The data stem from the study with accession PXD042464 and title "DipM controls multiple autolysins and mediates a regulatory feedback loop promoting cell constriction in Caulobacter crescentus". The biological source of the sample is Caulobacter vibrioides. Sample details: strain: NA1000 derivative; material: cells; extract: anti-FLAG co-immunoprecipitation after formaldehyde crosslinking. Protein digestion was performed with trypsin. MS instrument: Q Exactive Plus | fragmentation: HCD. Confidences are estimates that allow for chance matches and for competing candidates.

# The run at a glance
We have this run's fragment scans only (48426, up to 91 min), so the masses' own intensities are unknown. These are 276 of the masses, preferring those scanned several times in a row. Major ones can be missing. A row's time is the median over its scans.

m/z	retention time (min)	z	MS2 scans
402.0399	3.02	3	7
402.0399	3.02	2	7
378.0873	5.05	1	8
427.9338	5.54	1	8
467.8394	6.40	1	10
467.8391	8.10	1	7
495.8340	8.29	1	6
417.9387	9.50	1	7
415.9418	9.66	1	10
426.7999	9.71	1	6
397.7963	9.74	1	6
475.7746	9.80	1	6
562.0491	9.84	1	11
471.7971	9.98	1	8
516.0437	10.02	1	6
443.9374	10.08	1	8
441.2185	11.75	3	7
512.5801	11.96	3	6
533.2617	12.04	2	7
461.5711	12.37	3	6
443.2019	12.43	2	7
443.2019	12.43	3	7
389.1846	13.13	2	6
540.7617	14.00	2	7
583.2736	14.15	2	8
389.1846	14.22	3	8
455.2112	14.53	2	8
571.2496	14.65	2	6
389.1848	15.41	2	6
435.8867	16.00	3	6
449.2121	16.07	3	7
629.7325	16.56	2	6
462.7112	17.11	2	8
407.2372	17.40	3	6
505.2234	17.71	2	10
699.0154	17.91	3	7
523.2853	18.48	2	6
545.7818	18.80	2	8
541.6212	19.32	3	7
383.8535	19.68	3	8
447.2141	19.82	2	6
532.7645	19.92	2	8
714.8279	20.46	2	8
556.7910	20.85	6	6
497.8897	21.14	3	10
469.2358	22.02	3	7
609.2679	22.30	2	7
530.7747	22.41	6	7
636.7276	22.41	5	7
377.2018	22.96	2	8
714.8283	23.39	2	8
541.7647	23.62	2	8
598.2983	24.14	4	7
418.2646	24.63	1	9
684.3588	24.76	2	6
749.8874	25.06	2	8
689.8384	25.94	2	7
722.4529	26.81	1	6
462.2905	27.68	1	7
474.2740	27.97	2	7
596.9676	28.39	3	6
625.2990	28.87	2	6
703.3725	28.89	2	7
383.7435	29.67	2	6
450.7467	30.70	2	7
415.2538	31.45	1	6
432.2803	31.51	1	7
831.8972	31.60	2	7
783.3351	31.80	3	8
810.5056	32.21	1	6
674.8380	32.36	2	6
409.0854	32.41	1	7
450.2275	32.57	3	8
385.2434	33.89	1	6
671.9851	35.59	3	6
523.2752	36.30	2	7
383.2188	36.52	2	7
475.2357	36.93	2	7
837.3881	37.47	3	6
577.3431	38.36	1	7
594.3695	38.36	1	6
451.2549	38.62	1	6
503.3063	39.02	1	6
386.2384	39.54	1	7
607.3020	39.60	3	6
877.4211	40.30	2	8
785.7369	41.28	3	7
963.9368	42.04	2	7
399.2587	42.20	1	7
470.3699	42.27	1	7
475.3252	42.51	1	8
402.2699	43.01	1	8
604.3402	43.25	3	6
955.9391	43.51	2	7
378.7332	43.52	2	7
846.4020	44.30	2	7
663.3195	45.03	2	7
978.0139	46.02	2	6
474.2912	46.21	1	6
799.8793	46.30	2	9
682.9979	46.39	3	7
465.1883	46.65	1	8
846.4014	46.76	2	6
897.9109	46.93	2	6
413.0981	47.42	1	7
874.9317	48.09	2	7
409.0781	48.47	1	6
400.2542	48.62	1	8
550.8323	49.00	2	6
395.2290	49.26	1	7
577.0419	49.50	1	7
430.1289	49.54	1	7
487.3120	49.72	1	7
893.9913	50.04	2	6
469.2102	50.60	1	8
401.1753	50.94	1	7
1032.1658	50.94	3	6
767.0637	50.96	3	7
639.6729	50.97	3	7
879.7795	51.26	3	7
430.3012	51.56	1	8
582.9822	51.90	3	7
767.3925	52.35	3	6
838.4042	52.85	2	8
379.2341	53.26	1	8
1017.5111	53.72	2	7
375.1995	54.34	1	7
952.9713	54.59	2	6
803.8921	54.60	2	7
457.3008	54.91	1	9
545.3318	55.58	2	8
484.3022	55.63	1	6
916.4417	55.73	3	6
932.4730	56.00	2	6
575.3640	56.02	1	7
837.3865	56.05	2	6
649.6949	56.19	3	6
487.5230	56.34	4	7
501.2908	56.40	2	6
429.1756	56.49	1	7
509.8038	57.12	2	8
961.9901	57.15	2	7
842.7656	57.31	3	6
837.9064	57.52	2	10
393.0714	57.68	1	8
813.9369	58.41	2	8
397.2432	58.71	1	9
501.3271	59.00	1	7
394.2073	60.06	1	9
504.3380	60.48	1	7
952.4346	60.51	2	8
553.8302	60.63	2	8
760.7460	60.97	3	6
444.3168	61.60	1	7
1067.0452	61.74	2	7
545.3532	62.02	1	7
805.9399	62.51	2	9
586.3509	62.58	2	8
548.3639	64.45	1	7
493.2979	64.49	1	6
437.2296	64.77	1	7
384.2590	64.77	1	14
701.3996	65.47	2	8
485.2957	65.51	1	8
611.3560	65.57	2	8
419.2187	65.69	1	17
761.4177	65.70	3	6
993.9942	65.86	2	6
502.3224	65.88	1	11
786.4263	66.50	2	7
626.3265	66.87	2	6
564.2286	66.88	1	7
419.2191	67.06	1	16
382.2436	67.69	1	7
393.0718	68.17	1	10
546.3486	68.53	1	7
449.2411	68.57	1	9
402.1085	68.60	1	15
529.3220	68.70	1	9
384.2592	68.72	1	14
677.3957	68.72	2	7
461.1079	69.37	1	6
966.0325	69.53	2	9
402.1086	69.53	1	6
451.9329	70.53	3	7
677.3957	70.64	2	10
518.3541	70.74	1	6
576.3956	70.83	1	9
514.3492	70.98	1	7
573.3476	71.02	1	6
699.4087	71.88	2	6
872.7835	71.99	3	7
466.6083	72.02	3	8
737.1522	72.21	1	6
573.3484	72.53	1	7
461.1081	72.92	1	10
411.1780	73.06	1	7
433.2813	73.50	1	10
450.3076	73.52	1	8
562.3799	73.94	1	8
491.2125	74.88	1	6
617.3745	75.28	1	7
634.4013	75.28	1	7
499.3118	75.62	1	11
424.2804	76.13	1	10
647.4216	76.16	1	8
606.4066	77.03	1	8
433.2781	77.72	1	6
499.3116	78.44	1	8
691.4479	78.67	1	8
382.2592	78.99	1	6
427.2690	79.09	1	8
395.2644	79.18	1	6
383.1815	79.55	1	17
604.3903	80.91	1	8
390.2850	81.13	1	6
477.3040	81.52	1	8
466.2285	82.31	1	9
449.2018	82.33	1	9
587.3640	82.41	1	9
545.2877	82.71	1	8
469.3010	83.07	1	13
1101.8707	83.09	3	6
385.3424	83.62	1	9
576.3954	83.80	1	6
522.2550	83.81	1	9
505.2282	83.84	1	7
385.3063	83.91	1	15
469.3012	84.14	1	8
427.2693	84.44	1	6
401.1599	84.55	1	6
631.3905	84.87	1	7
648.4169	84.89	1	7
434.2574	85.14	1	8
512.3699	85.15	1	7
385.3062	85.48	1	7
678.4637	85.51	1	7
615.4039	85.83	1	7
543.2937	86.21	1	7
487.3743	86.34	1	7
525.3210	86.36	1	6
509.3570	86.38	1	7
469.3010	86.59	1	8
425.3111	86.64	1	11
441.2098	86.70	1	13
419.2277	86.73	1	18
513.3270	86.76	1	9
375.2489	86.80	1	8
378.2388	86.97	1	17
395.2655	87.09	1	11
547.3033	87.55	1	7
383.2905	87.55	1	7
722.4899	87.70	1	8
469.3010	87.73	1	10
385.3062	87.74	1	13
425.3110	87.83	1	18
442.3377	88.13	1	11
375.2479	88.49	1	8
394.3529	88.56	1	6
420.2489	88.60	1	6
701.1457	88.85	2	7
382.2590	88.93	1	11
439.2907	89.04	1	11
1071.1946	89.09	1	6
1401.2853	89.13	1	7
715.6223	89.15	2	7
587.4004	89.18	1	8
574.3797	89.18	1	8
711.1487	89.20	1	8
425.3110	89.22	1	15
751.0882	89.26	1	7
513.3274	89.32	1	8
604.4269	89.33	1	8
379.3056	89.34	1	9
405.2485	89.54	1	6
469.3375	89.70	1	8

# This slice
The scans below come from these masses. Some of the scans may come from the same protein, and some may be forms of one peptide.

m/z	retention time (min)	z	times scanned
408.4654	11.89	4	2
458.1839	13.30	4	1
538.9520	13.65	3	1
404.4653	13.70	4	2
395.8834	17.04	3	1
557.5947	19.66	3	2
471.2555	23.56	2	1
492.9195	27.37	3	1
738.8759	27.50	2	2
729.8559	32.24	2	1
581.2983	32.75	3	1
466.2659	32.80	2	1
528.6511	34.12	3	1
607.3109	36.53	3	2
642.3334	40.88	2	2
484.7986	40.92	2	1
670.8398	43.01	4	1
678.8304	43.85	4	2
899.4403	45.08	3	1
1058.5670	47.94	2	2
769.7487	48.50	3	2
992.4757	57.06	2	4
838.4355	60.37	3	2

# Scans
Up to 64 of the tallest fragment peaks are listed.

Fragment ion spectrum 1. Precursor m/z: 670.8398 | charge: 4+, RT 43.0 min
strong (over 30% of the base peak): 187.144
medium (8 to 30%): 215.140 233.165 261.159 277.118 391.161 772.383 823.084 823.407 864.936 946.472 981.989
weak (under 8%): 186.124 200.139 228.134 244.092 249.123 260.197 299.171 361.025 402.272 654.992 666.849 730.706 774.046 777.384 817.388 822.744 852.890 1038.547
Putative peptide: TLFENIAYGKPDATREEVEDAAIK
Reliability: 0.90
Runners-up: none
From: Multidrug resistance ABC transporter, ATP-binding and permease components (CCNA_03533, A0A0H3CF72)
Fragment matches: int GK = 186.12, a2 = 187.14, int NI-CO = 200.14, b2 = 215.14, int NI = 228.13, int LF-CO = 233.17, int EN = 244.09, int FE-CO = 249.12, y2 = 260.20, int LF = 261.16, int FE = 277.12, int NIA = 299.17, int FEN = 391.16, y4 = 402.27, y18³⁺ = 654.99, y20³⁺ = 730.71, y14²⁺ = 772.38, y22³⁺ = 822.74, y16²⁺ = 864.94, y17²⁺ = 946.47, y18²⁺ = 981.99, y19²⁺ = 1038.55

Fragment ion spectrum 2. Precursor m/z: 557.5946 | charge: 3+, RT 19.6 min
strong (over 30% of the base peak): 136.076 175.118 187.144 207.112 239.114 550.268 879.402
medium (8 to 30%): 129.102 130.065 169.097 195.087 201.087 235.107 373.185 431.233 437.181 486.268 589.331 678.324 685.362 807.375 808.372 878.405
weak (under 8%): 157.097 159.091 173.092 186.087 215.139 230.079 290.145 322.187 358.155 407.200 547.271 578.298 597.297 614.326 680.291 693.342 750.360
Putative peptide: THPAWTGGNAQLM(ox)DR
Reliability: 0.99
Runners-up: none
From: Large ribosomal subunit protein bL31 (rpmE, B8H4M5)
Fragment matches: imm(W) = 159.09, y1 = 175.12, b2 = 239.11, y2 = 290.15, y3-CH4SO = 373.19, b4 = 407.20, y3 = 437.18, y4-CH4SO = 486.27, y4 = 550.27, y5-CH4SO = 614.33, y5 = 678.32, y6-CH4SO = 685.36, b8 = 808.37

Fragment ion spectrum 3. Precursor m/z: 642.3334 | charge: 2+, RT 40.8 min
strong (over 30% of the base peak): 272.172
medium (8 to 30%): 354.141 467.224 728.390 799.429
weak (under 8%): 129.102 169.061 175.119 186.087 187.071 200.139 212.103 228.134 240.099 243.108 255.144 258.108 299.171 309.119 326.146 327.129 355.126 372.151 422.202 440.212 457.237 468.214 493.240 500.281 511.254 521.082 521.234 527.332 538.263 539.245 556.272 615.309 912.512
Putative peptide: EGANLALDIDPR
Reliability: 0.99
Runners-up: none
From: Large ribosomal subunit protein bL31 (rpmE, B8H4M5)
Fragment matches: b2-H2O = 169.06, y1 = 175.12, int AN = 186.09, b2 = 187.07, int NL-CO = 200.14, int NL = 228.13, b3-H2O = 240.10, int GAN = 243.11, y2-NH3 = 255.14, b3 = 258.11, y2 = 272.17, int ANL = 299.17, b4-H2O = 354.14, b4-NH3 = 355.13, b4 = 372.15, b5-H2O = 467.22, y4 = 500.28, b6-H2O = 538.26, b6-NH3 = 539.25, b6 = 556.27, y5 = 615.31, y6 = 728.39, y7 = 799.43, y8 = 912.51

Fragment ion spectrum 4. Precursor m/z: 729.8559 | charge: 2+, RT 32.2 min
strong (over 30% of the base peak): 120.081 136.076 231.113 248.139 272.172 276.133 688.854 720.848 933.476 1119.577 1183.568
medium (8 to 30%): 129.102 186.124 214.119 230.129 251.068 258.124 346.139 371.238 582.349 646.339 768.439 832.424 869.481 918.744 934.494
Putative peptide: KSHIPDGPGYMEK
Reliability: 0.60
Runners-up: none
From: N-carbamoylputrescine amidase (CCNA_00212, A0A0H3C689), if the peptide is right
Fragment matches: y1-H2O = 129.10, imm(Y) = 136.08, precursor-H2O²⁺ = 720.85, b8 = 832.42, b11 = 1183.57

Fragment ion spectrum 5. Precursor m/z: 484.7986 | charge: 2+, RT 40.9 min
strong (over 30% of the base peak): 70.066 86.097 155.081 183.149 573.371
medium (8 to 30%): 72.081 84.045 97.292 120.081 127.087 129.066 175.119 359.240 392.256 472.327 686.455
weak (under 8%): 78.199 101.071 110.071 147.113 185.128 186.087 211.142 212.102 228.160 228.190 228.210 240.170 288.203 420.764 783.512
Putative peptide: AGGPITLALR
Reliability: 0.99
Runners-up: none
From: Pilus assembly protein CpaB (cpaB, A0A0H3CC71)
Fragment matches: imm(P) = 70.07, imm(L/I) = 86.10, a2 = 101.07, int GP-CO = 127.09, b2 = 129.07, int GP = 155.08, y1 = 175.12, int PI-CO = 183.15, int LA = 185.13, b3 = 186.09, int PI = 211.14, int GGP = 212.10, y2 = 288.20, y3 = 359.24, y7²⁺ = 392.26, y8²⁺ = 420.76, y4 = 472.33, y5 = 573.37, y6 = 686.46, y7 = 783.51

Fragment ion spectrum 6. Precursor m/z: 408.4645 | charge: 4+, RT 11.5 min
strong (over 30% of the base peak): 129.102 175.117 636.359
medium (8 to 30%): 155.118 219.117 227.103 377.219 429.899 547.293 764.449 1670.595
Putative peptide: M(ox)VPPPEAEKPQHVR
Reliability: 0.90
Runners-up: none
From: Iron-sulfur cluster carrier protein (CCNA_02180, A0A0H3CBE0)
Fragment matches: y1 = 175.12, a2 = 219.12, int PE = 227.10, b4-CH4SO = 377.22, y11³⁺ = 429.90, y9²⁺ = 547.29, y5 = 636.36, y6 = 764.45

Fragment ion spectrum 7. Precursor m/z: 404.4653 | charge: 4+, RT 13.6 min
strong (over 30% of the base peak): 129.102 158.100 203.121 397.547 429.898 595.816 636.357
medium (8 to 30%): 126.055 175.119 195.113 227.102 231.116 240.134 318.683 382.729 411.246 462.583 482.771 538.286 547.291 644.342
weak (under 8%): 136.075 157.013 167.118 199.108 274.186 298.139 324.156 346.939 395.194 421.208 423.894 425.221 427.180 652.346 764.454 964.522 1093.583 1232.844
Compared with scan 6, this peptide measures about 16.00 Da lighter. Shared peaks include scan 6's y1, y5, y6, y9²⁺ and y11³⁺.
Putative peptide: MVPPPEAEKPQHVR
Reliability: 0.99
Runners-up: none
From: Iron-sulfur cluster carrier protein (CCNA_02180, A0A0H3CBE0)
Fragment matches: int PP-CO = 167.12, y1 = 175.12, int PP = 195.11, int PE-CO = 199.11, a2 = 203.12, int PE = 227.10, b2 = 231.12, y2 = 274.19, int PEA = 298.14, y5²⁺ = 318.68, int PPE = 324.16, y12⁴⁺ = 346.94, y6²⁺ = 382.73, int PPEA = 395.19, y10³⁺ = 397.55, y3 = 411.25, int PPPE = 421.21, b4 = 425.22, int PEAE = 427.18, y11³⁺ = 429.90, y8²⁺ = 482.77, y9-H2O²⁺ = 538.29, y9²⁺ = 547.29, y10²⁺ = 595.82, y5 = 636.36, y11²⁺ = 644.34, y6 = 764.45, y8 = 964.52, y9 = 1093.58

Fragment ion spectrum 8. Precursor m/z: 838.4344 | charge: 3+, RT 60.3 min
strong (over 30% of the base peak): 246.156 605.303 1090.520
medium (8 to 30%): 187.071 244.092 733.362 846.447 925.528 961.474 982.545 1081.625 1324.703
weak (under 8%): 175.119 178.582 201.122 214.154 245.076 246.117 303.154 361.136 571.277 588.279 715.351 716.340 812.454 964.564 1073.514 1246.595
Putative peptide: ASDSPIKLIGVGEGVEDLQPFDAR
Reliability: 0.99
Runners-up: none
From: Signal recognition particle receptor FtsY (ftsY, A0A0H3CEE0)
Fragment matches: y1 = 175.12, int GE = 187.07, int GEG = 244.09, int ED = 245.08, y4-NH3²⁺ = 246.12, y2 = 246.16, y5²⁺ = 303.15, b4 = 361.14, b6 = 571.28, y5-NH3 = 588.28, y5 = 605.30, y6-H2O = 715.35, y6-NH3 = 716.34, y6 = 733.36, b8 = 812.45, y7 = 846.45, b9 = 925.53, y8 = 961.47, b10 = 982.55, b11 = 1081.63, y9 = 1090.52, y11 = 1246.60, b14 = 1324.70

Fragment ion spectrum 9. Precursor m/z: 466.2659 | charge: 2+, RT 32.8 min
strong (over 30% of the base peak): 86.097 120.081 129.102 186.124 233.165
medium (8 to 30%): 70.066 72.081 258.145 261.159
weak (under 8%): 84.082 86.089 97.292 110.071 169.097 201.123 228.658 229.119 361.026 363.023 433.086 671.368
Putative peptide: unknown

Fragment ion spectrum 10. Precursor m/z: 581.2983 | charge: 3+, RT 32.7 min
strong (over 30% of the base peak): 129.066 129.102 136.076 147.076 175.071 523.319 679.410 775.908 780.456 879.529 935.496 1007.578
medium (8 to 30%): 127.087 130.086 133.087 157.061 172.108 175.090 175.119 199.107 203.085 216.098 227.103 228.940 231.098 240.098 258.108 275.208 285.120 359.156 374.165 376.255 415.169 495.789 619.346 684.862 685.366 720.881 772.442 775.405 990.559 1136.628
Putative peptide: SSQAMTEQVTGVFTKK
Reliability: 0.99
Runners-up: none
From: Signal recognition particle receptor FtsY (ftsY, A0A0H3CEE0)
Fragment matches: y1-H2O = 129.10, y1-NH3 = 130.09, a2 = 147.08, b2-H2O = 157.06, b2 = 175.07, int AM-CO = 175.09, int AM = 203.09, int SQ = 216.10, int TE = 231.10, int EQ-H2O = 240.10, int EQ = 258.11, y2 = 275.21, b3-H2O = 285.12, int TEQ = 359.16, b4 = 374.17, y3 = 376.26, y9-NH3²⁺ = 495.79, y4 = 523.32, y11²⁺ = 619.35, y6 = 679.41, y12²⁺ = 684.86, y12²⁺+i = 685.37, y14-H2O²⁺ = 775.41, y14-NH3²⁺ = 775.91, y7 = 780.46, y8 = 879.53, y9-NH3 = 990.56, y9 = 1007.58, y10 = 1136.63

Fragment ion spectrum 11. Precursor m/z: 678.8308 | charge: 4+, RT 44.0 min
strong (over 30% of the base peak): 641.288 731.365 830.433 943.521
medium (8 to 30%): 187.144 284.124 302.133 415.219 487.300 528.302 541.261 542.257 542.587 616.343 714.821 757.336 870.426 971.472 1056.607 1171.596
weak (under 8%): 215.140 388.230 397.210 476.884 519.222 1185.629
Putative peptide: M(ox)KQDIHPDYHFITVTLTDGSSYK
Reliability: 0.90
Runners-up: none
From: Large ribosomal subunit protein bL31 (rpmE, B8H4M5)
Fragment matches: y3 = 397.21, b11³⁺ = 476.88, b4 = 519.22, y5 = 541.26, b10²⁺ = 641.29, b11²⁺ = 714.82, y7 = 757.34, y8 = 870.43, y9 = 971.47, y11 = 1171.60
Looks chimeric with: ATELLVDEVAAAR/2 at m/z 679.37, with b3 = 302.13, y4 = 388.23, b4 = 415.22, y5 = 487.30, b5 = 528.30, y6 = 616.34, y7 = 731.37, y8 = 830.43, y9 = 943.52, y10 = 1056.61

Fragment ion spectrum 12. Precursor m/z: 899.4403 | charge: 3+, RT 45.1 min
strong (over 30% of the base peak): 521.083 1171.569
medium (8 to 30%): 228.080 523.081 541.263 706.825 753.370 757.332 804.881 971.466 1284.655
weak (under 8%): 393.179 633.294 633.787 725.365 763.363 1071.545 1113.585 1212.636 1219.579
Compared with scan 11, the neutral mass is about 16.00 Da lighter. Recurring here: scan 11's y5, y7 and y9. Moved by the same mass, divided by the ion's charge: that scan's b10²⁺ to 633.29, b11²⁺ to 706.83.
Putative peptide: MKQDIHPDYHFITVTLTDGSSYK
Reliability: 0.90
Runners-up: none
From: Large ribosomal subunit protein bL31 (rpmE, B8H4M5)
Fragment matches: y5 = 541.26, b10²⁺ = 633.29, b11²⁺ = 706.83, b6 = 753.37, y7 = 757.33, b12²⁺ = 763.36, b13-H2O²⁺ = 804.88, y9 = 971.47, y11 = 1171.57, y12 = 1284.66

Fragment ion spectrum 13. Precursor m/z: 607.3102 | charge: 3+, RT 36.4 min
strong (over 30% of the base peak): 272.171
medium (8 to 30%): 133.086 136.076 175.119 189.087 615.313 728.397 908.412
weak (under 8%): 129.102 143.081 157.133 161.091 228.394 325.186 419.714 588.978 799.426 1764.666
Relative to scan 3, the neutral mass is about 536.26 Da heavier. Recurring here: scan 3's y1, y2, y5, y6 and y7. Moved by the same mass: scan 3's b4 to 908.41 (b9 here).
Putative peptide: STYGKEGANLALDIDPR
Reliability: 0.90
Runners-up: none
From: Large ribosomal subunit protein bL31 (rpmE, B8H4M5)
Fragment matches: imm(Y) = 136.08, a2 = 161.09, y1 = 175.12, b2 = 189.09, y2 = 272.17, y5 = 615.31, y6 = 728.40, y7 = 799.43, b9 = 908.41

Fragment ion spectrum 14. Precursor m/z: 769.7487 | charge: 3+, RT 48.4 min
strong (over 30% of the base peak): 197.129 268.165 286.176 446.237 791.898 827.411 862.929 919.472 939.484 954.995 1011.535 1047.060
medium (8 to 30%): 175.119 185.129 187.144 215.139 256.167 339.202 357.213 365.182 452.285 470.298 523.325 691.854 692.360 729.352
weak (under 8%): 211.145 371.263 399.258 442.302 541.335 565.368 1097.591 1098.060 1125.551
Putative peptide: LTALALAAAETRGEPLPADAAER
Reliability: 0.99
Runners-up: none
From: Glutamate--tRNA ligase (gltX, Q9A721)
Fragment matches: y1 = 175.12, int AL = 185.13, a2 = 187.14, b2-H2O = 197.13, int PL = 211.15, b2 = 215.14, int ALA = 256.17, b3-H2O = 268.17, b3 = 286.18, int TALA = 357.21, y7²⁺ = 365.18, a4 = 371.26, b4 = 399.26, a5 = 442.30, y4 = 446.24, b5-H2O = 452.29, b5 = 470.30, b6-H2O = 565.37, y13²⁺ = 691.85, y13²⁺+i = 692.36, y7 = 729.35, y15²⁺ = 791.90, y16²⁺ = 827.41, y17²⁺ = 862.93, y18²⁺ = 919.47, y9 = 939.48, y19²⁺ = 955.00, y20²⁺ = 1011.54, y21²⁺ = 1047.06, y22²⁺ = 1097.59, y11 = 1125.55

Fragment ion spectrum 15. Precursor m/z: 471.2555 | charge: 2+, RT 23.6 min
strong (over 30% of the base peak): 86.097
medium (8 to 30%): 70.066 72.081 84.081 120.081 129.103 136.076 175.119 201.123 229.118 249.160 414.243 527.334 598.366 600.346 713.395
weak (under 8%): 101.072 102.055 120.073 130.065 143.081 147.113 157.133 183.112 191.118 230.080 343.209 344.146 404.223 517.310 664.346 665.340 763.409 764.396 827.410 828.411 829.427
Putative peptide: LDDALAPRA
Reliability: 0.99
Runners-up: none
From: Glutamate--tRNA ligase (gltX, Q9A721)
Fragment matches: imm(P) = 70.07, imm(L/I) = 86.10, a2 = 201.12, b2 = 229.12, y3 = 343.21, b3 = 344.15, y4 = 414.24, y5 = 527.33, y6 = 598.37, y7 = 713.40, y8 = 828.41

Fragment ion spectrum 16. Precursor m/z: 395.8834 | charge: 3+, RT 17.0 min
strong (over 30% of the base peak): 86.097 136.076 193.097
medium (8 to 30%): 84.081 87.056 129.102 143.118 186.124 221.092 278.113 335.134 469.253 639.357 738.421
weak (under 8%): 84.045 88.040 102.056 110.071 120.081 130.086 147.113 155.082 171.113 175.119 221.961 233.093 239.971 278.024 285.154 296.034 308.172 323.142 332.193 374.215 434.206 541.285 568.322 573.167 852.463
Putative peptide: LGYNVAVHGQK
Reliability: 0.99
Runners-up: none
From: Exodeoxyribonuclease III (CCNA_02090, A0A0H3C856)
Fragment matches: imm(Q-NH3) = 84.05, imm(K-NH3) = 84.08, imm(L/I) = 86.10, imm(N) = 87.06, imm(H) = 110.07, y1-H2O = 129.10, y1-NH3 = 130.09, imm(Y) = 136.08, a2 = 143.12, y1 = 147.11, b2 = 171.11, int GY-CO = 193.10, int GY = 221.09, int YN = 278.11, int NVA = 285.15, int AVH = 308.17, y3 = 332.19, int GYN = 335.13, int GYNV = 434.21, y4 = 469.25, y5 = 568.32, y6 = 639.36, y7 = 738.42, y8 = 852.46

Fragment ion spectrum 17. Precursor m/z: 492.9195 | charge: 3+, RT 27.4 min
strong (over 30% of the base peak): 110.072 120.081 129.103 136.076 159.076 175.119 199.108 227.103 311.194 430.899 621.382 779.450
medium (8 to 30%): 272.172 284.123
Putative peptide: DAPEGDLSAPHVIR
Reliability: 0.90
Runners-up: none
From: Glutamate--tRNA ligase (gltX, Q9A721)
Fragment matches: imm(H) = 110.07, a2 = 159.08, y1 = 175.12, int PE-CO = 199.11, int PE = 227.10, b3 = 284.12, y5²⁺ = 311.19, y12³⁺ = 430.90, y5 = 621.38, y7 = 779.45

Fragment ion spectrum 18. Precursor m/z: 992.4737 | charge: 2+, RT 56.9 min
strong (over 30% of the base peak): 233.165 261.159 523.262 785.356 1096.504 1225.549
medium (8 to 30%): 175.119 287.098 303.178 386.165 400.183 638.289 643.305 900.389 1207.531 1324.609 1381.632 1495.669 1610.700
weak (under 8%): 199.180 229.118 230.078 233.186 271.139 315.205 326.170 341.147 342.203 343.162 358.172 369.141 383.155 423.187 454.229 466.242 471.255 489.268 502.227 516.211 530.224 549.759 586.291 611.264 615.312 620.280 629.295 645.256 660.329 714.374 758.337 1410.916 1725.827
Putative peptide: no reliable match

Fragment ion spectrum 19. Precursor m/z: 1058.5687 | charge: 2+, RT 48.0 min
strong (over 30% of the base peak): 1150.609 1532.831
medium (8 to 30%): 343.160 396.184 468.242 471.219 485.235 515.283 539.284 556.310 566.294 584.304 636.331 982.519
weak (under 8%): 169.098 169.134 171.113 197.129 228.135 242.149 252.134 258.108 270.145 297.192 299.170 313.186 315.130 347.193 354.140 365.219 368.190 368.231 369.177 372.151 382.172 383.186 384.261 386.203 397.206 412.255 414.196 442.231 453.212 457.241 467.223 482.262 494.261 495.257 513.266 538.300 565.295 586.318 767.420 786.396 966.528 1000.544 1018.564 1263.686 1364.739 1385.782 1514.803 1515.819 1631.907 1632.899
Putative peptide: no peptide assigned

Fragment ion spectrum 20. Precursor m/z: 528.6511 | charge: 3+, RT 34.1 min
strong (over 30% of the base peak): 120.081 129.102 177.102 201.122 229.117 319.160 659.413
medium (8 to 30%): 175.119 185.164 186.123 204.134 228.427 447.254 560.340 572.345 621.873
Putative peptide: IDLVGKDAIVLKDGK
Reliability: 0.99
Runners-up: none
From: Cobaltochelatase subunit CobS (CCNA_03115, A0A0H3CCB1)
Fragment matches: y1-H2O = 129.10, y2-H2O = 186.12, a2 = 201.12, y2 = 204.13, b2 = 229.12, y3 = 319.16, y4 = 447.25, y5 = 560.34, y11²⁺ = 572.35, y12²⁺ = 621.87, y6 = 659.41

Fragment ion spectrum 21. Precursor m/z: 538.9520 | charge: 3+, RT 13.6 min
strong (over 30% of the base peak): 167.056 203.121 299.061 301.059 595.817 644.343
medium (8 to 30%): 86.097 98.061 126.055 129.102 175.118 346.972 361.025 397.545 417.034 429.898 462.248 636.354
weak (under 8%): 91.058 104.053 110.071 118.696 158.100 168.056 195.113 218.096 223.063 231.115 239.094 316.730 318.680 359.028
The same neutral mass as scan 7, at another charge and at about the same time. Shared peaks include scan 7's b2, y1, y5, y5²⁺, y10²⁺, y11²⁺ and y11³⁺.
Putative peptide: MVPPPEAEKPQHVR
Reliability: 0.90
Runners-up: none
From: Iron-sulfur cluster carrier protein (CCNA_02180, A0A0H3CBE0)
Fragment matches: imm(M) = 104.05, imm(H) = 110.07, y1 = 175.12, a2 = 203.12, b2 = 231.12, y5²⁺ = 318.68, y11³⁺ = 429.90, y12³⁺ = 462.25, y10²⁺ = 595.82, y5 = 636.35, y11²⁺ = 644.34

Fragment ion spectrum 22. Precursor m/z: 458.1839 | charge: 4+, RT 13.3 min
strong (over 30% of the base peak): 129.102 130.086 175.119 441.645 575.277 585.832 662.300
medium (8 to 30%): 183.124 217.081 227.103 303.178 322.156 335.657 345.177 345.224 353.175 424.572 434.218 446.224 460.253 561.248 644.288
Putative peptide: no peptide assigned

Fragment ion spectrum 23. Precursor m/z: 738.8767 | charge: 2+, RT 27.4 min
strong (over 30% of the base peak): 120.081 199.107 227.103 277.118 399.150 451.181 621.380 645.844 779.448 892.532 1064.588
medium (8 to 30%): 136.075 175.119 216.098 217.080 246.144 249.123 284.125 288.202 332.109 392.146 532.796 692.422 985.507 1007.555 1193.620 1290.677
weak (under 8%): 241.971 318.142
Same neutral mass as scan 17, in a different charge state and at about the same time. Shared peaks include that scan's b3, y1, y5 and y7.
Putative peptide: DAPEGDLSAPHVIR
Reliability: 0.99
Runners-up: none
From: Glutamate--tRNA ligase (gltX, Q9A721)
Fragment matches: y1 = 175.12, int PE-CO = 199.11, int PE = 227.10, b3 = 284.13, y2 = 288.20, int PEGD = 399.15, y10²⁺ = 532.80, y5 = 621.38, y12²⁺ = 645.84, y6 = 692.42, y7 = 779.45, y8 = 892.53, y9 = 1007.56, y10 = 1064.59, y11 = 1193.62, y12 = 1290.68

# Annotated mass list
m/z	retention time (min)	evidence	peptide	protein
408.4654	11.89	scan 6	M(ox)VPPPEAEKPQHVR	Iron-sulfur cluster carrier protein (A0A0H3CBE0)
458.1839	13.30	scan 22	no label	-
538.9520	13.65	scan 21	MVPPPEAEKPQHVR	Iron-sulfur cluster carrier protein (A0A0H3CBE0)
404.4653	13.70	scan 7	MVPPPEAEKPQHVR	Iron-sulfur cluster carrier protein (A0A0H3CBE0)
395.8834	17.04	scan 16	LGYNVAVHGQK	Exodeoxyribonuclease III (A0A0H3C856)
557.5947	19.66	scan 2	THPAWTGGNAQLM(ox)DR	rpmE
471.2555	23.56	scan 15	LDDALAPRA	gltX
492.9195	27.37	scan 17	DAPEGDLSAPHVIR	gltX
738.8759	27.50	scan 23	DAPEGDLSAPHVIR	gltX
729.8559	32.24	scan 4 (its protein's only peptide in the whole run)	KSHIPDGPGYMEK (uncertain)	N-carbamoylputrescine amidase (A0A0H3C689), if the peptide is right (rests on one peptide)
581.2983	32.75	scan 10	SSQAMTEQVTGVFTKK	ftsY
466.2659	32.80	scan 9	no label	-
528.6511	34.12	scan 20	IDLVGKDAIVLKDGK	Cobaltochelatase subunit CobS (A0A0H3CCB1)
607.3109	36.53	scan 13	STYGKEGANLALDIDPR	rpmE
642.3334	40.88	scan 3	EGANLALDIDPR	rpmE
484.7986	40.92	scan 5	AGGPITLALR	cpaB
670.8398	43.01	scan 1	TLFENIAYGKPDATREEVEDAAIK	Multidrug resistance ABC transporter, ATP-binding and permease components (A0A0H3CF72)
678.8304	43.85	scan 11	M(ox)KQDIHPDYHFITVTLTDGSSYK	rpmE
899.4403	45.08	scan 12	MKQDIHPDYHFITVTLTDGSSYK	rpmE
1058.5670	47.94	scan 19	no label	-
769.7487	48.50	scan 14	LTALALAAAETRGEPLPADAAER	gltX
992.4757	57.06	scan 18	no label	-
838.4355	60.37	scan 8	ASDSPIKLIGVGEGVEDLQPFDAR	ftsY

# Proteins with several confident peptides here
- Scans 2, 3, 11, 12 and 13: 4 peptides of Large ribosomal subunit protein bL31 (rpmE, B8H4M5). These scans cover residues 1-23 and 26-57 of its 76 residues.
- Scans 8 and 10: 2 peptides of Signal recognition particle receptor FtsY (ftsY, A0A0H3CEE0). These scans cover residues 22-37 and 279-302 of its 313 residues.
- Scans 14, 15, 17 and 23: 3 peptides of Glutamate--tRNA ligase (gltX, Q9A721). These scans cover residues 131-144, 322-344 and 462-470 of its 470 residues.